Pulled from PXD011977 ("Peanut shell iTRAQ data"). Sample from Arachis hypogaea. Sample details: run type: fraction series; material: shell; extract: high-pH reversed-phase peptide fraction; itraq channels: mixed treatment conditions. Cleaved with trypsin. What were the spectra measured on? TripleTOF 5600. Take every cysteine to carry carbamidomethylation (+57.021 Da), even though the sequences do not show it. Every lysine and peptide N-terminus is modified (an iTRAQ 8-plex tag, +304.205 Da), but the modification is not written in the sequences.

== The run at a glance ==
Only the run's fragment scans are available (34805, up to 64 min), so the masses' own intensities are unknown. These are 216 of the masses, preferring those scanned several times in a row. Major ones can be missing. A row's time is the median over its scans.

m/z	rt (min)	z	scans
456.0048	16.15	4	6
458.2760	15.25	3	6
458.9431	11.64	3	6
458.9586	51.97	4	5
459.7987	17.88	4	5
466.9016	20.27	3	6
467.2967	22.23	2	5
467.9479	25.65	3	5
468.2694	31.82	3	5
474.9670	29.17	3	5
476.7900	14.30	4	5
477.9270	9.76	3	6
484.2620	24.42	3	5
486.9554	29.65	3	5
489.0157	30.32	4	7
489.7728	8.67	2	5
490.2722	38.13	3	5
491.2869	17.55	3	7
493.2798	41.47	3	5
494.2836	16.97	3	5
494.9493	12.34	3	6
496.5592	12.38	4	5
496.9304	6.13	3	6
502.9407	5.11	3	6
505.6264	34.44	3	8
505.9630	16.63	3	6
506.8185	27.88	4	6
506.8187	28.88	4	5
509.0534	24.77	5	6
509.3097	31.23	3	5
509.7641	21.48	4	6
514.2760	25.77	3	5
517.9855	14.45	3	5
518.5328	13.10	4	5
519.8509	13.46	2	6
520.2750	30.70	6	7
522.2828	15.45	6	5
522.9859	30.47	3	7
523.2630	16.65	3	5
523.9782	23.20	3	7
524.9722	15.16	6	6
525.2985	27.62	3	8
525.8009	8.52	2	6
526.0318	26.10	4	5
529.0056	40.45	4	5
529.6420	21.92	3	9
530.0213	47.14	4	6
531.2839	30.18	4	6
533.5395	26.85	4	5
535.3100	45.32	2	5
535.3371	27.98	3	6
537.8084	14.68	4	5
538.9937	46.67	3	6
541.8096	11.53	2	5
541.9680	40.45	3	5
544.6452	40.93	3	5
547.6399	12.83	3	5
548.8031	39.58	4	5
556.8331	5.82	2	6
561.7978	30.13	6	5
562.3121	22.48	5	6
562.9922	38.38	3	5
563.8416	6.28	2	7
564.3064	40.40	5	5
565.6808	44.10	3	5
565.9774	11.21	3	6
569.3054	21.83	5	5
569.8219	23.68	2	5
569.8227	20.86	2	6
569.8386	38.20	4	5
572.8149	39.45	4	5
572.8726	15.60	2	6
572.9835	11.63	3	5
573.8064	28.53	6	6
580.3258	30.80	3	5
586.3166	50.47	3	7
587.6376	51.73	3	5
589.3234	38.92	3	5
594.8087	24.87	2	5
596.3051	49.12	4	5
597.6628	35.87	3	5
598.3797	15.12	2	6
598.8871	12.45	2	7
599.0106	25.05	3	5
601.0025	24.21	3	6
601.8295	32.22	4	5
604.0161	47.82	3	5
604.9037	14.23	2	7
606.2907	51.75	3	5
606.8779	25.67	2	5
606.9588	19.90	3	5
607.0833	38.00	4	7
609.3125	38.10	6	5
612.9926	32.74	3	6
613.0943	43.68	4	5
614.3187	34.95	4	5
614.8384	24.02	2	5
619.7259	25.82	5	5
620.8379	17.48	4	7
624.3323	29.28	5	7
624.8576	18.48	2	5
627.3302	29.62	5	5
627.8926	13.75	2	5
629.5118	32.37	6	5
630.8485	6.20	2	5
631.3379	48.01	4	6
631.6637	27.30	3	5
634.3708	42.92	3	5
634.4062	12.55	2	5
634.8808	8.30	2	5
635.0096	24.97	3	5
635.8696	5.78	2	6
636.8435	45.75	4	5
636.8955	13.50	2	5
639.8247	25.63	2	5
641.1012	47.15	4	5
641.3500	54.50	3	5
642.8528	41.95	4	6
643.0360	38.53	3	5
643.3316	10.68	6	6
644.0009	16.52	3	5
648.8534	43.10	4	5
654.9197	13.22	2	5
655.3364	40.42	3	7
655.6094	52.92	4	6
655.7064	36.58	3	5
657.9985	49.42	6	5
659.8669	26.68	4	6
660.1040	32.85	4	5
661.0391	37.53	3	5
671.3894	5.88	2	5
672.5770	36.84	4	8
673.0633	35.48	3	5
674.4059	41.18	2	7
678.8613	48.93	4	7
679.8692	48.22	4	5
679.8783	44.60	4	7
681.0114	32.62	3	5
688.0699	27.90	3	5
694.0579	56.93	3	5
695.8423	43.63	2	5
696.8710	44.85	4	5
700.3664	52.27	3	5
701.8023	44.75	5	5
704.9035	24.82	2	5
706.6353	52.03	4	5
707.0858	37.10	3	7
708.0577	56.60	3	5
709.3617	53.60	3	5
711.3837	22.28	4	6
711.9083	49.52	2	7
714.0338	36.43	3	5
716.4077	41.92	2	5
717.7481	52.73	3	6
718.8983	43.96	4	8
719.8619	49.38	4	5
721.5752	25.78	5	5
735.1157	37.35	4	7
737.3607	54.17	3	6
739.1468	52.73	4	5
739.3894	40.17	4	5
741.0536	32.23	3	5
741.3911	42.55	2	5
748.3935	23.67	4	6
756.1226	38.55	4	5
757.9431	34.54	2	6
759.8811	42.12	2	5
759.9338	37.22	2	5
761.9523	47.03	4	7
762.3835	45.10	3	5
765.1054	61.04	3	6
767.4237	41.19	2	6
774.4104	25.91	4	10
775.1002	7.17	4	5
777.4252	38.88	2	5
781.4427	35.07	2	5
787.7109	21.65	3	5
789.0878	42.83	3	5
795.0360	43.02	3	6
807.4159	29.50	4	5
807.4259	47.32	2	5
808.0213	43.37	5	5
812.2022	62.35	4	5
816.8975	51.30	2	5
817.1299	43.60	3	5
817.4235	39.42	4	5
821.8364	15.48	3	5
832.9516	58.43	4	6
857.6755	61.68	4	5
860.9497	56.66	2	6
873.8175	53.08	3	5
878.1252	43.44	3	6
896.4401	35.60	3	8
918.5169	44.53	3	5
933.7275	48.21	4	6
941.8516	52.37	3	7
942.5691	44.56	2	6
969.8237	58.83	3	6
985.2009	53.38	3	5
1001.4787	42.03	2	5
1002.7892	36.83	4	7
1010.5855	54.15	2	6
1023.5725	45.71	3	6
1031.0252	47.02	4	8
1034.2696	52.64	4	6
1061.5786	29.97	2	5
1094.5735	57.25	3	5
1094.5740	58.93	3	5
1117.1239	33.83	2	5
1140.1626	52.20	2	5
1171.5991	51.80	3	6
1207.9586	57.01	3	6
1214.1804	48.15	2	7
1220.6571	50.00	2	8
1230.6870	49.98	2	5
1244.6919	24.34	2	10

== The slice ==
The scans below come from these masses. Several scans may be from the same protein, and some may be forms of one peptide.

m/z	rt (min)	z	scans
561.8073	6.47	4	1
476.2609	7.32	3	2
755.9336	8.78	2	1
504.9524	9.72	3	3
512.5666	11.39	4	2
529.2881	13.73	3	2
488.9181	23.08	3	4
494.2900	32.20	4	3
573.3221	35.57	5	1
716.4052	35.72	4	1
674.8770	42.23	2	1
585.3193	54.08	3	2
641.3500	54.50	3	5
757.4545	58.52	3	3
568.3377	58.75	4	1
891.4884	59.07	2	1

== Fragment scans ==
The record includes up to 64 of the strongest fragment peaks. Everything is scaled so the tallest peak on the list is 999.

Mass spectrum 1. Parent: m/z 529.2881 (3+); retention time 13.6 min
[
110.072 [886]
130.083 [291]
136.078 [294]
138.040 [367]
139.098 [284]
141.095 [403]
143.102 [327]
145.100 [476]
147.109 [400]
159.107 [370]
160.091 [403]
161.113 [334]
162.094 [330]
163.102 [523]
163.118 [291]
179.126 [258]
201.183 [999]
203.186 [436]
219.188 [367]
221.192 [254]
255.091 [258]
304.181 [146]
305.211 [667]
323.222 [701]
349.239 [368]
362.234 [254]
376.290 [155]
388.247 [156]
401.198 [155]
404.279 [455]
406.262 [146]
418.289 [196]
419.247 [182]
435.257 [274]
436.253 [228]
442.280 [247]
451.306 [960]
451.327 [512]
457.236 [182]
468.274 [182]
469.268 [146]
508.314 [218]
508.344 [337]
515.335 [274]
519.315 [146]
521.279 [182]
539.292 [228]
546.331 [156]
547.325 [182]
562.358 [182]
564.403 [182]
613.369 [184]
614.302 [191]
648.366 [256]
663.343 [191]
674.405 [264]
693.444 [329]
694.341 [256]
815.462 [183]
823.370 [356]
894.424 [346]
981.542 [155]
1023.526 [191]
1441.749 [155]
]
Peak identities:
cleaved tag 305.211
b1 436.253
y1 451.327
y2 564.403
b3 694.341
b4 823.370
b5 894.424
Call: MEEEAQLK - probable
Protein: WEB family protein (Ahy_A05g024893, A0A445D6Z3)

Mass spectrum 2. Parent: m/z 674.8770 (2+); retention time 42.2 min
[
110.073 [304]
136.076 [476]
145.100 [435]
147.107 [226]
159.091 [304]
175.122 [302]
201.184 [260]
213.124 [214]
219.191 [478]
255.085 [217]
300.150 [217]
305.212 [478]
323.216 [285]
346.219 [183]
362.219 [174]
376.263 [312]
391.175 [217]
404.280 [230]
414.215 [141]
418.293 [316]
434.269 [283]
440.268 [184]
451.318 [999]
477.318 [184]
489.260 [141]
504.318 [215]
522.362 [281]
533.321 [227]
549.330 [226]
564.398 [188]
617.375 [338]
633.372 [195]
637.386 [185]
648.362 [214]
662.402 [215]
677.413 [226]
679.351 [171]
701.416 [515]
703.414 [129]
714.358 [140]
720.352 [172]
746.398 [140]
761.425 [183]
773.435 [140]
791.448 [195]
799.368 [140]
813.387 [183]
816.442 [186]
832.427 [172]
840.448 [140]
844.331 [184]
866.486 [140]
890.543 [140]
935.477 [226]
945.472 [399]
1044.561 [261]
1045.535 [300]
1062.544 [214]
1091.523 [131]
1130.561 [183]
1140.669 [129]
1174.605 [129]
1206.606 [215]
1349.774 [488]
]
Peak identities:
imm W 159.091
y1 175.122
cleaved tag 305.212
b1 404.280
b2 533.321
b3 648.362
y5 701.416
b4 761.425
y6 816.442
y7 945.472
Call: VEDIWNLR - probable
Protein: Sulfite oxidase (Ahy_B06g085499, A0A444YUR8)

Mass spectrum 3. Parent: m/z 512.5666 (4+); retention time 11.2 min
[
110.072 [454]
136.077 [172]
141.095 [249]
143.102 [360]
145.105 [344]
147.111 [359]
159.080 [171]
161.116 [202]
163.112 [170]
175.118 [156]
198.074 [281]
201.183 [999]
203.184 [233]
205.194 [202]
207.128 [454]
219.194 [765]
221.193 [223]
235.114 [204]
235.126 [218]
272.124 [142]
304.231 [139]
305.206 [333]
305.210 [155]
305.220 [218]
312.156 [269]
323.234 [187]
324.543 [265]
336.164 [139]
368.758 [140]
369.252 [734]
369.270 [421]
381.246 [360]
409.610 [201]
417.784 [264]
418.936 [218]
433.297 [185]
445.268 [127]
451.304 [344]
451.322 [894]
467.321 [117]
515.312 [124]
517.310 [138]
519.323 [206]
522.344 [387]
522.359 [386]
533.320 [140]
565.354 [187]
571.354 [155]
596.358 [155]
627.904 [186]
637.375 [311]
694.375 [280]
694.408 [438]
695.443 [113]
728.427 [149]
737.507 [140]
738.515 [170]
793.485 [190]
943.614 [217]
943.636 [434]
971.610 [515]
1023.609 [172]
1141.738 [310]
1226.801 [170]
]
Peak identities:
imm H 110.072
int. VGD 272.124
cleaved tag 305.210
b3+++ 324.543
b1++ 369.252
b5+++ 381.246
b2++ 417.784
b6+++ 418.936
y6-NH3++ 445.268
y1 451.322
y2 522.359
b6++ 627.904
y3 637.375
y4 694.408
b1 737.507
y5 793.485
a3 943.636
b3 971.610
b5 1141.738
Call: KPHLGLVGDAK - confident
Protein: 2-hydroxyacyl-CoA lyase (Ahy_A05g023571, A0A445D4C8)

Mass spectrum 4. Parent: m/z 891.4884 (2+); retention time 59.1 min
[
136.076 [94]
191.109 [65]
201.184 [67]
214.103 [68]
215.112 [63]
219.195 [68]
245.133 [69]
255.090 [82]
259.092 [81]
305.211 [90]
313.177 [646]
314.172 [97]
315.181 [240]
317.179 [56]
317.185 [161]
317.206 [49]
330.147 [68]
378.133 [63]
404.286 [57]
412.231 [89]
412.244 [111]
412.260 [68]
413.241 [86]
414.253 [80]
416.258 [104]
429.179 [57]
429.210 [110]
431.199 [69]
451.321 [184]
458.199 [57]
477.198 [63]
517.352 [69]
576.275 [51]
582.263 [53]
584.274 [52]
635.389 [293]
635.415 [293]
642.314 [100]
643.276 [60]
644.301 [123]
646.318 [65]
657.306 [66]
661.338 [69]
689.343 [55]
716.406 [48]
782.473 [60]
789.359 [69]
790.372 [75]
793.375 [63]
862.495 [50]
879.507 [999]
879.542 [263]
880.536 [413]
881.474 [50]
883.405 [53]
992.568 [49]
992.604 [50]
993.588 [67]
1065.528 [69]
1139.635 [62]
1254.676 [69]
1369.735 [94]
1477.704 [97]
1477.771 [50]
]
Peak identities: no ion series assigned
Call: none found

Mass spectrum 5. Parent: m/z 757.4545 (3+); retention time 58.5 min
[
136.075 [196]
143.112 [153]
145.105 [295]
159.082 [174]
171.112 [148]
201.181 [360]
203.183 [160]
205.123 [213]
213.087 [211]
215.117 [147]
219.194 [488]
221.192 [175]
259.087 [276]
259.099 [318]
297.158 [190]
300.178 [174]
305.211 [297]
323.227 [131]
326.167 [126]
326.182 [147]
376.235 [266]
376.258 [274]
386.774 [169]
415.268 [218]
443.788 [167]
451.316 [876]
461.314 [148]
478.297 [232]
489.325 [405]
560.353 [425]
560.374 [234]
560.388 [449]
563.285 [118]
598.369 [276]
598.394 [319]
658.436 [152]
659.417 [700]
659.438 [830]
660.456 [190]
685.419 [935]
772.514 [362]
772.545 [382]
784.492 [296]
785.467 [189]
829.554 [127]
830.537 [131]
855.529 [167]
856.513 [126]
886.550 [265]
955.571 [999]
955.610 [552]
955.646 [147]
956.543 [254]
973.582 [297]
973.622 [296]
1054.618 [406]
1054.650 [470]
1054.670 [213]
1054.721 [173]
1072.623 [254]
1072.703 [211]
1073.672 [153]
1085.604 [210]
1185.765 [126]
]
Peak identities:
cleaved tag 305.211
y1 451.316
b2 489.325
b3 560.374
y2 598.394
b4 659.438
y3 685.419
b5 772.514
y4 784.492
b6 829.554
y5 855.529
b7 886.550
b8-H2O 955.571
b8 973.582
b9-H2O 1054.650
y7 1085.604
b10 1185.765
Call: ALAVLGGSVIETAVSFK - confident
Protein: RNase III domain-containing protein (Ahy_A01g001901, A0A445EQ59)

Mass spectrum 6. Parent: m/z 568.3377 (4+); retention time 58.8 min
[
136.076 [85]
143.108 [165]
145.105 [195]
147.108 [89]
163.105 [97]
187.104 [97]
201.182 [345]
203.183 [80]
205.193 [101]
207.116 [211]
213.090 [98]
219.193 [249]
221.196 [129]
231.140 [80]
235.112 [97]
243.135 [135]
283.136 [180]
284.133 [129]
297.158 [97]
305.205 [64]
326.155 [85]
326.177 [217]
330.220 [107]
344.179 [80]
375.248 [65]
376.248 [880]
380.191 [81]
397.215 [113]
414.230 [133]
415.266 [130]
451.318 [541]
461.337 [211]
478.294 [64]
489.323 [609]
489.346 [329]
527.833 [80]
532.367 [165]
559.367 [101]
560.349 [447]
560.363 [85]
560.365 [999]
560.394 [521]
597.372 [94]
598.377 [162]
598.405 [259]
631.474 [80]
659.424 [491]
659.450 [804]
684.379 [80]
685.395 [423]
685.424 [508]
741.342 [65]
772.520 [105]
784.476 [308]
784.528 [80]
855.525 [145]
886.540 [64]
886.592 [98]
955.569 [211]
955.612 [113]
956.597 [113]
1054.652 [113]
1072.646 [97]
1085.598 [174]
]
The same neutral mass as scan 5, in a different charge state and at about the same time. The peaks in common include that scan's b3, b4, b5, y1, y3, y4, y5 and y7.
Peak identities:
int. IE 243.135
int. IET 344.179
b1 376.248
y1 451.318
a2 461.337
b2 489.323
a3 532.367
b3 560.365
y2 598.377
b4 659.450
y10-NH3++ 684.379
y3 685.424
b5 772.520
y4 784.476
y5 855.525
b8-H2O 955.569
b9-H2O 1054.652
b9 1072.646
y7 1085.598
Call: ALAVLGGSVIETAVSFK - confident
Protein: RNase III domain-containing protein (Ahy_A01g001901, A0A445EQ59)

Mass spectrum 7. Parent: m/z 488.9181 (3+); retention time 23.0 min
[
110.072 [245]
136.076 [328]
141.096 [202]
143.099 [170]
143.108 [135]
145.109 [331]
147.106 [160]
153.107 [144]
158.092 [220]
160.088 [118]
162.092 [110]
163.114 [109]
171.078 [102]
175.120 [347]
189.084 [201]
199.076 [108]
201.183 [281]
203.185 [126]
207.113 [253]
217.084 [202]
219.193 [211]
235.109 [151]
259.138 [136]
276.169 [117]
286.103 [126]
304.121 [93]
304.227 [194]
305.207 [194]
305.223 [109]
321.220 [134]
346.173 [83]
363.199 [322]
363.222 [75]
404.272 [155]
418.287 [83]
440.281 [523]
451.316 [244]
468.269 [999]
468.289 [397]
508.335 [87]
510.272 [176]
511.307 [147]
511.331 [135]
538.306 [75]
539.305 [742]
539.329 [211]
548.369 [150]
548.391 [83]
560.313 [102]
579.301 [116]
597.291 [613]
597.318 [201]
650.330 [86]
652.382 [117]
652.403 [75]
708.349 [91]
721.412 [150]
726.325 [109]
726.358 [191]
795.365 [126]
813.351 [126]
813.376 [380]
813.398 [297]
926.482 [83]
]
Peak identities:
imm Y 136.076
y1-NH3 158.092
y1 175.120
int. SF-CO 207.113
int. SE 217.084
int. SF 235.109
y2-NH3 259.138
y2 276.169
y3-NH3 346.173
y3 363.199
a1 440.281
b1 468.269
y4 510.272
b2 539.305
y5 597.291
b3 652.403
b4-H2O 721.412
y7-H2O 795.365
y7 813.376
Call: YALSESFSTR - confident
Protein: 2-hydroxyacyl-CoA lyase (Ahy_A05g023571, A0A445D4C8)

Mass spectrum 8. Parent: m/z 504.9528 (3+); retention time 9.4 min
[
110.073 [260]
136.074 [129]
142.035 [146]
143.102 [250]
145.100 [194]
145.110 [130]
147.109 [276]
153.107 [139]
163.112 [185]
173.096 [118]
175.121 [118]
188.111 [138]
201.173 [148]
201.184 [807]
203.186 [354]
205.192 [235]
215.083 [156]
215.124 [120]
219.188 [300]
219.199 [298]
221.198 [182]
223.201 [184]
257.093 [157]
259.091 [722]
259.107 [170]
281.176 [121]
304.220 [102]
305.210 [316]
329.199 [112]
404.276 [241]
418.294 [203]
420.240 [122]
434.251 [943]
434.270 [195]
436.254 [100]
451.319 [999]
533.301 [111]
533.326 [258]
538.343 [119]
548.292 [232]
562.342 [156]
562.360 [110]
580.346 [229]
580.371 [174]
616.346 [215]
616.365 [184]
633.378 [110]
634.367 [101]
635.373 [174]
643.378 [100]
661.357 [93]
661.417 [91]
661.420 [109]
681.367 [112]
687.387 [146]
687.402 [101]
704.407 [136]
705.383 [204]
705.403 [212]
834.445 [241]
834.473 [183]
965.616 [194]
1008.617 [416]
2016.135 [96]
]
Peak identities:
cleaved tag 305.210
b1 434.251
y1 451.319
b2 533.326
y2-H2O 562.342
b3-H2O 616.365
b3 634.367
y3-H2O 661.420
b4-H2O 687.402
b4 705.403
b5 834.445
Call: EVTAEVEK - confident
Protein: adenylate kinase (Ahy_B08g088991, A0A444XXG6)

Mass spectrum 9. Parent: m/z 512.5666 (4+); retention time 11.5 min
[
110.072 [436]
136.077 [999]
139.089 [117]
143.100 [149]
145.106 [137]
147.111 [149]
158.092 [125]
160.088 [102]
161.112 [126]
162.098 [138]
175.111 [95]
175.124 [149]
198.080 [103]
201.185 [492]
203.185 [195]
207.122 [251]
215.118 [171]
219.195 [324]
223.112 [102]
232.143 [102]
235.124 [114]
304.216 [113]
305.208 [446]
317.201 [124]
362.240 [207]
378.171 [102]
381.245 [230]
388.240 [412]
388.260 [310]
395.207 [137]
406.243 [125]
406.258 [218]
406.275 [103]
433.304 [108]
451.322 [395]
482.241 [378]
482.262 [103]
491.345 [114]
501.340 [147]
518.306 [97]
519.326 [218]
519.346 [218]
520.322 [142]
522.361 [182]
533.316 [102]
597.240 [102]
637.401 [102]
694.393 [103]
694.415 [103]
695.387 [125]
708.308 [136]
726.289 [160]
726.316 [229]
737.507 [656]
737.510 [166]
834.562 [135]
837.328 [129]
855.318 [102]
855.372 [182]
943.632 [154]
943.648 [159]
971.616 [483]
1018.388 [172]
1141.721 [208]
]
The same precursor as scan 3 and at about the same time. Recurring here: that scan's b1, b3, b5, b5+++, y1, y2 and y4.
Peak identities:
imm H 110.072
b4+++ 362.240
b5+++ 381.245
y5-H2O++ 388.240
y1-H2O 433.304
y1 451.322
int. PHLGL 518.306
y2 522.361
y4 694.393
b1 737.510
b2 834.562
a3 943.632
b3 971.616
b5 1141.721
Call: KPHLGLVGDAK - confident
Protein: 2-hydroxyacyl-CoA lyase (Ahy_A05g023571, A0A445D4C8)

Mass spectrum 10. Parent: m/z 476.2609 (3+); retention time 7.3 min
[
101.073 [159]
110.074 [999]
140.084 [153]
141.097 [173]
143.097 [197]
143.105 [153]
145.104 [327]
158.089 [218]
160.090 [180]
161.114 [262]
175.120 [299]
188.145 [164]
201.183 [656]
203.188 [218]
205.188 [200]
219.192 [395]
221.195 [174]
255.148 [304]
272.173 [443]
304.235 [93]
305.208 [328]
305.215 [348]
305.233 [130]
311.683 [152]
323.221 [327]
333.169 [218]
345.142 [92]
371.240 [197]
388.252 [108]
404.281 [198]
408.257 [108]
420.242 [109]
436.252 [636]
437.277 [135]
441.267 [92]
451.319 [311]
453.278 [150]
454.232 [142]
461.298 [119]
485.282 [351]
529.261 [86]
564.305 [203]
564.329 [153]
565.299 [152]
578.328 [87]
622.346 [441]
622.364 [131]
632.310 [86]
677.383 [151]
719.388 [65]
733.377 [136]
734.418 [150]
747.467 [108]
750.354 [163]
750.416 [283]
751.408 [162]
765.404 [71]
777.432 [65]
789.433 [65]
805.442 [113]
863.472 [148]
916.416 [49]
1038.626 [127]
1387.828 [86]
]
Peak identities:
imm H 110.074
y1 175.120
y2-NH3 255.148
y2 272.173
y3 371.240
a1 408.257
b1 436.252
y4 485.282
b2 564.305
y5 622.346
b3 677.383
y6-NH3 733.377
b4 805.442
y7 863.472
Call: MQLQHNVPR - confident
Protein: RRM domain-containing protein (Ahy_B06g083775, A0A444YQM0)

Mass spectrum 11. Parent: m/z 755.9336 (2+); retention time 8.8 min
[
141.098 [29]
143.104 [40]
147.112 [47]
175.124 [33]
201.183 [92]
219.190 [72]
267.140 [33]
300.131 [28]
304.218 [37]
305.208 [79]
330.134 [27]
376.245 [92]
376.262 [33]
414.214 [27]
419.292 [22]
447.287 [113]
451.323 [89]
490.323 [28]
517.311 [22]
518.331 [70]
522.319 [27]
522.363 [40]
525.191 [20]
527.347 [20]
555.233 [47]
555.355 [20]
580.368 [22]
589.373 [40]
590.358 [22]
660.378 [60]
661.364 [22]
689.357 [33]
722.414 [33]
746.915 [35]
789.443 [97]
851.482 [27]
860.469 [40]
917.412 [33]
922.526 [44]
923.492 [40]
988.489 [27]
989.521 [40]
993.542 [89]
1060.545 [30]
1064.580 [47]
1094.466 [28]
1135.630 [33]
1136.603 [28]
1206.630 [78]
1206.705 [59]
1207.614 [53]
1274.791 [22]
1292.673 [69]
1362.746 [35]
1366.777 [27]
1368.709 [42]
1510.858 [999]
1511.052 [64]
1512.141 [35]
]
Peak identities:
b1 376.245
a2 419.292
b2 447.287
y1 451.323
a3 490.323
b3 518.331
y2 522.363
b6 789.443
y5 851.482
b7 860.469
y6 922.526
b8 989.521
y7 993.542
b9 1060.545
y8 1064.580
y9 1135.630
Call: AAAAAEAEAK - confident
Protein: CS domain-containing protein (Ahy_A08g038016, A0A445BSD7)

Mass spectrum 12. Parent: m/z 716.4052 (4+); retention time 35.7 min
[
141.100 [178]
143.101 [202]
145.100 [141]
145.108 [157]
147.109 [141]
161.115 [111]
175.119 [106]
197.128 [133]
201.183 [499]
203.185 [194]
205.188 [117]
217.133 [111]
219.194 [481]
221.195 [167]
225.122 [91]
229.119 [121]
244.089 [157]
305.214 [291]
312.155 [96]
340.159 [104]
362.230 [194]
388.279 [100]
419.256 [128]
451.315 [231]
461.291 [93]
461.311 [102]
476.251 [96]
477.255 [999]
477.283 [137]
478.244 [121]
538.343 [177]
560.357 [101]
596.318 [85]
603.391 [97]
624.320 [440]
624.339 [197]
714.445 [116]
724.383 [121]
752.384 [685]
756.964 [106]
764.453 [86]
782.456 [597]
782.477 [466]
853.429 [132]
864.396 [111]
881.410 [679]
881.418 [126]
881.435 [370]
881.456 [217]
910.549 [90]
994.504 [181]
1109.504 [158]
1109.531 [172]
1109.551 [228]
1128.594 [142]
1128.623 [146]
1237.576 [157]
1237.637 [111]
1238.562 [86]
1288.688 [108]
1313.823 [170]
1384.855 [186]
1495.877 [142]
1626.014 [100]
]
Peak identities:
b1 362.230
y1 451.315
b2 477.255
y2 538.343
a3 596.318
b3 624.320
a4 724.383
b4 752.384
y8++ 756.964
y4-H2O 764.453
y4 782.477
a5 853.429
b5-NH3 864.396
b5 881.435
b6 994.504
b7 1109.551
b8 1237.576
y6 1313.823
y7 1384.855
y8-NH3 1495.877
y9 1626.014
Call: GDFQELDQIQAVKPFSK - confident
Protein: 2-hydroxyacyl-CoA lyase (Ahy_A05g023571, A0A445D4C8)

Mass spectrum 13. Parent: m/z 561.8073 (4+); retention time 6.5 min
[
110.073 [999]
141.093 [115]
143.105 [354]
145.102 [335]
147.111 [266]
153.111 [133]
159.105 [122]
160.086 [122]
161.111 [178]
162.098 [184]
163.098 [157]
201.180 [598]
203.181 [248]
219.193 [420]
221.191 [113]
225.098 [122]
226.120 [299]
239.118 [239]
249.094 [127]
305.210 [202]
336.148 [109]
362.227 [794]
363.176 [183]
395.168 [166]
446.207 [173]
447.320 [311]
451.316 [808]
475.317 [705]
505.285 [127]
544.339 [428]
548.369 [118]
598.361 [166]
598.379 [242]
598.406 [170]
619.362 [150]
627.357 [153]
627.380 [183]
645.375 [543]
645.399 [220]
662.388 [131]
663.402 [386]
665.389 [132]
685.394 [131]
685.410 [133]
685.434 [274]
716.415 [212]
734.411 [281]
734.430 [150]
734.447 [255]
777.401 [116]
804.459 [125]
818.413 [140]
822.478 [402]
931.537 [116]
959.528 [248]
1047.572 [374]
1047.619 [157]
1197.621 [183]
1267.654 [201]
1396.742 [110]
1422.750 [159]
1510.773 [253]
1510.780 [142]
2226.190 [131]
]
Peak identities:
imm H 110.073
int. HS 225.098
cleaved tag 305.210
b1 362.227
int. PQH 363.176
a2 447.320
y1 451.316
b2 475.317
b3-H2O 544.339
y2 598.379
b4-H2O 645.399
b4 663.402
y3 685.410
b5-H2O 716.415
b5 734.430
y4-H2O 804.459
y4 822.478
a7 931.537
b7 959.528
y6 1047.572
b9 1197.621
y8-H2O 1267.654
y9-NH3 1396.742
b11 1422.750
y10 1510.780
Call: GLSTAPQHTPQHSFK - confident
Protein: G3BP-like protein (Ahy_A06g027802, A0A445CPT4)

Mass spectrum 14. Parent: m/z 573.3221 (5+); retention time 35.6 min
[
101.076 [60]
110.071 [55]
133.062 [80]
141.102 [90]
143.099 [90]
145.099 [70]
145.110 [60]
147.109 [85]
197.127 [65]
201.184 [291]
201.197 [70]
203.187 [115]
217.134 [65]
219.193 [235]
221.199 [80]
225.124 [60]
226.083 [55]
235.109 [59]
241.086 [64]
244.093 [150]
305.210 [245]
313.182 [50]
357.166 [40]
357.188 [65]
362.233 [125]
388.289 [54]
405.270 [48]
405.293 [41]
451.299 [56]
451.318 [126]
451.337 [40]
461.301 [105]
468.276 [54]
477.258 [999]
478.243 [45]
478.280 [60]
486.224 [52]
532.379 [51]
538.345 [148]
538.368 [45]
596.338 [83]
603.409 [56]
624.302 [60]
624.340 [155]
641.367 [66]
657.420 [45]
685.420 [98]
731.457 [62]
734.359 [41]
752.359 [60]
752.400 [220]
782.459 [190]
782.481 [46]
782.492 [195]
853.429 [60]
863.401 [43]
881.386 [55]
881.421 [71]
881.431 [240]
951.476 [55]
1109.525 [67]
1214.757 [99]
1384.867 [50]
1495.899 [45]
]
Same neutral mass as scan 12, at another charge and at about the same time. The peaks in common include scan 12's b1, b2, b4, b5, y1, y2, y4 and y7.
Peak identities:
cleaved tag 305.210
b1 362.233
y1 451.318
b2 477.258
y2 538.345
a3 596.338
int. AVK 603.409
b3 624.340
y6++ 657.420
y3 685.420
b4 752.400
y4 782.481
a5 853.429
b5 881.431
b7 1109.525
y5 1214.757
y7 1384.867
y8-NH3 1495.899
Call: GDFQELDQIQAVKPFSK - confident
Protein: 2-hydroxyacyl-CoA lyase (Ahy_A05g023571, A0A445D4C8)

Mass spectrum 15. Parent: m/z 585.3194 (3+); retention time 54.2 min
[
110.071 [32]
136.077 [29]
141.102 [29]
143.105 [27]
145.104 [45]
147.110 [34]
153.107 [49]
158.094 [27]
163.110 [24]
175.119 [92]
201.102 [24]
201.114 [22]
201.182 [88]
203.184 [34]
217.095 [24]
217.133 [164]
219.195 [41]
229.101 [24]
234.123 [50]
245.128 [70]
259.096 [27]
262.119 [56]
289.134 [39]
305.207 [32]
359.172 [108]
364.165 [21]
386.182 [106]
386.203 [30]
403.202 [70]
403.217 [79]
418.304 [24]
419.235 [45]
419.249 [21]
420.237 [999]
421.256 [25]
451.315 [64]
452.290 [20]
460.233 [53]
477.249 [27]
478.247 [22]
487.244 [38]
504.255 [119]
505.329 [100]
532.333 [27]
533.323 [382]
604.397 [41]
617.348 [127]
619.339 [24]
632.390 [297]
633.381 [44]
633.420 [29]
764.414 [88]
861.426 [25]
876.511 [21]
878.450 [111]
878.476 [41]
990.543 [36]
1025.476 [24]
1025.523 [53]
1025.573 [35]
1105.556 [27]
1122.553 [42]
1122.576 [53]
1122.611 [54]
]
Peak identities:
y1-NH3 158.094
y1 175.119
int. PF-CO 217.133
int. PM 229.101
int. FN-CO 234.123
int. PF 245.128
int. FN 262.119
y2-NH3 289.134
int. PFN 359.172
y3-NH3 386.182
y3 403.217
b1 420.237
y4 504.255
a2 505.329
b2 533.323
a3 604.397
y5 617.348
b3 632.390
y6 764.414
y7-NH3 861.426
b5 876.511
y7 878.450
b6 990.543
y8 1025.523
y9-NH3 1105.556
y9 1122.576
Call: DIVPFNFLTPMR - confident
Protein: 2-hydroxyacyl-CoA lyase (Ahy_A05g023571, A0A445D4C8)

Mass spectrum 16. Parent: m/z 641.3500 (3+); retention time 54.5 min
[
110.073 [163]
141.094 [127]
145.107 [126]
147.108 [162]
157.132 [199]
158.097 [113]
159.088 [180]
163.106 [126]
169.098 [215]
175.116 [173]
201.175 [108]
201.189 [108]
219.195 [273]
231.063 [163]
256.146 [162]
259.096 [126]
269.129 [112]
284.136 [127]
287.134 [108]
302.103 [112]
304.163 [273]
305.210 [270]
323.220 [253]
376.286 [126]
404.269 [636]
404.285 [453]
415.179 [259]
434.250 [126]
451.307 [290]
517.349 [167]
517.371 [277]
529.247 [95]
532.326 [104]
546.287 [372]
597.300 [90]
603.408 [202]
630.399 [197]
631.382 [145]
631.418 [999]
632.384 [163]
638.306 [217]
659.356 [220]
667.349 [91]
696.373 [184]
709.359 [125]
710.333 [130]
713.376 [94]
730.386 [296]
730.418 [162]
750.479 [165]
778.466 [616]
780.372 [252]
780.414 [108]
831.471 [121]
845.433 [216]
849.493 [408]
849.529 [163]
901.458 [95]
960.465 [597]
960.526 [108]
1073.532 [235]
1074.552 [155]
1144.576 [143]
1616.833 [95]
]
Peak identities:
y1 175.116
y2-NH3 287.134
y2 304.163
a1 376.286
b1 404.285
b2 517.371
y4 546.287
a3 603.408
b3 631.418
y6-NH3 713.376
y6 730.418
a4 750.479
b4 778.466
y7 845.433
b5 849.529
y8 960.465
y9 1073.532
y10 1144.576
Call: VLNFAIDDAILEER - confident
Protein: adenylate kinase (Ahy_B08g088991, A0A444XXG6)

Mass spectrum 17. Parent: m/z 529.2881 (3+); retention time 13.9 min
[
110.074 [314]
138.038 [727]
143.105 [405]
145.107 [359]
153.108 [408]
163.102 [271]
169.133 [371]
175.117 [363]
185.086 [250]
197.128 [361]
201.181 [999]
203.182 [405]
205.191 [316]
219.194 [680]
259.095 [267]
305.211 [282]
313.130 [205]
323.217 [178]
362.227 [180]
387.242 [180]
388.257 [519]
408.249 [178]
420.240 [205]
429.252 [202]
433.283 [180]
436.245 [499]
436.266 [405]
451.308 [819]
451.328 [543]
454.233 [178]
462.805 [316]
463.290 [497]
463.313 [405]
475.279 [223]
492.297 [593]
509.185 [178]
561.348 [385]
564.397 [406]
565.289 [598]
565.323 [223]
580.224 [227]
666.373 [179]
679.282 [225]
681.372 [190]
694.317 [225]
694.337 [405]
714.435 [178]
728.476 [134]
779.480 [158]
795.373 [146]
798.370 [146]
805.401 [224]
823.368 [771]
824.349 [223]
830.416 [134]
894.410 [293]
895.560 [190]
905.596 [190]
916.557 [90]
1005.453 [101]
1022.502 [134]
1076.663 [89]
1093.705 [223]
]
Same precursor as scan 1 and at about the same time. The peaks in common include scan 1's b1, b3, b4, b5 and y2.
Peak identities:
cleaved tag 305.211
a1 408.249
b1 436.245
y1 451.308
y2 564.397
b2 565.289
b3 694.337
a4 795.373
b4 823.368
b5 894.410
b6-NH3 1005.453
Call: MEEEAQLK - probable
Protein: WEB family protein (Ahy_A05g024893, A0A445D6Z3)

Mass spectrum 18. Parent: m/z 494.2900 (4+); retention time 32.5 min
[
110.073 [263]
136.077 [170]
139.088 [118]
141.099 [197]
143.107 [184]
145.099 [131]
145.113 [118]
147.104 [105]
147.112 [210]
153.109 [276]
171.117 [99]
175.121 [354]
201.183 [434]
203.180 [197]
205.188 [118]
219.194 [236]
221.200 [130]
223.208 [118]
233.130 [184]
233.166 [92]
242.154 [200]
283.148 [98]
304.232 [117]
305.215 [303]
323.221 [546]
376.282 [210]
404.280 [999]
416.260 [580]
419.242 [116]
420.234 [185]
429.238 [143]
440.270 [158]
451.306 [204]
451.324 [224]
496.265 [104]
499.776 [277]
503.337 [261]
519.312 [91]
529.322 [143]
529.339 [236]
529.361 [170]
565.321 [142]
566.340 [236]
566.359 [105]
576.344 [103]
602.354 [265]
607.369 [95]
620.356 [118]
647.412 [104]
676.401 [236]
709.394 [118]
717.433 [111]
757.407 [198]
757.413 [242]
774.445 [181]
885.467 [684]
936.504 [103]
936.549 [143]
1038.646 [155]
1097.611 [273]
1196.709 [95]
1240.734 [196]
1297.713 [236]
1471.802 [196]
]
Peak identities:
imm H 110.073
b1 420.234
y1 451.324
b6++ 499.776
b2 519.312
y2 566.340
b3-H2O 602.354
b3 620.356
y3-H2O 647.412
b4 757.413
b5 885.467
b7 1097.611
b8 1196.709
Call: DVTHQLVVLVDK - probable
Protein: Transmembrane protein (Ahy_A03g012960, A0A445DUJ3)

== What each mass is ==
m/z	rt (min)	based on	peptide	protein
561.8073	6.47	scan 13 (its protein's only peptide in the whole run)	GLSTAPQHTPQHSFK	G3BP-like protein (A0A445CPT4) (rests on one peptide)
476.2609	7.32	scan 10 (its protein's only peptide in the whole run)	MQLQHNVPR	RRM domain-containing protein (A0A444YQM0) (rests on one peptide)
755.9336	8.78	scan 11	AAAAAEAEAK	CS domain-containing protein (A0A445BSD7)
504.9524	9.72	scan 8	EVTAEVEK	adenylate kinase (A0A444XXG6)
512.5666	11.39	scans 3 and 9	KPHLGLVGDAK	2-hydroxyacyl-CoA lyase (A0A445D4C8)
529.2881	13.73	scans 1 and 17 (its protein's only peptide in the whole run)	MEEEAQLK	WEB family protein (A0A445D6Z3) (rests on one peptide)
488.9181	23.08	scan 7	YALSESFSTR	2-hydroxyacyl-CoA lyase (A0A445D4C8)
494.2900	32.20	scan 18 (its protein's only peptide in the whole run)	DVTHQLVVLVDK	Transmembrane protein (A0A445DUJ3) (rests on one peptide)
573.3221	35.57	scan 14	GDFQELDQIQAVKPFSK	2-hydroxyacyl-CoA lyase (A0A445D4C8)
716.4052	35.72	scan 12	GDFQELDQIQAVKPFSK	2-hydroxyacyl-CoA lyase (A0A445D4C8)
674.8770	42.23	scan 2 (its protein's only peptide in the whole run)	VEDIWNLR	Sulfite oxidase (A0A444YUR8) (rests on one peptide)
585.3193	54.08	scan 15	DIVPFNFLTPMR	2-hydroxyacyl-CoA lyase (A0A445D4C8)
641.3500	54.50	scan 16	VLNFAIDDAILEER	adenylate kinase (A0A444XXG6)
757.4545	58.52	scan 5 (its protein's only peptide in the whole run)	ALAVLGGSVIETAVSFK	RNase III domain-containing protein (A0A445EQ59) (rests on one peptide)
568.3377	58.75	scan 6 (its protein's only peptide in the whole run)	ALAVLGGSVIETAVSFK	RNase III domain-containing protein (A0A445EQ59) (rests on one peptide)
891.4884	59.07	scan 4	unknown	-

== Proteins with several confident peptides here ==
- Scans 3, 7, 9, 12, 14 and 15: 4 peptides of 2-hydroxyacyl-CoA lyase (Ahy_A05g023571, A0A445D4C8). These scans cover residues 111-127, 316-326, 371-382 and 537-546 of its 570 residues.
- Scans 8 and 16: 2 peptides of adenylate kinase (Ahy_B08g088991, A0A444XXG6). These scans cover residues 143-156 and 236-243 of its 247 residues.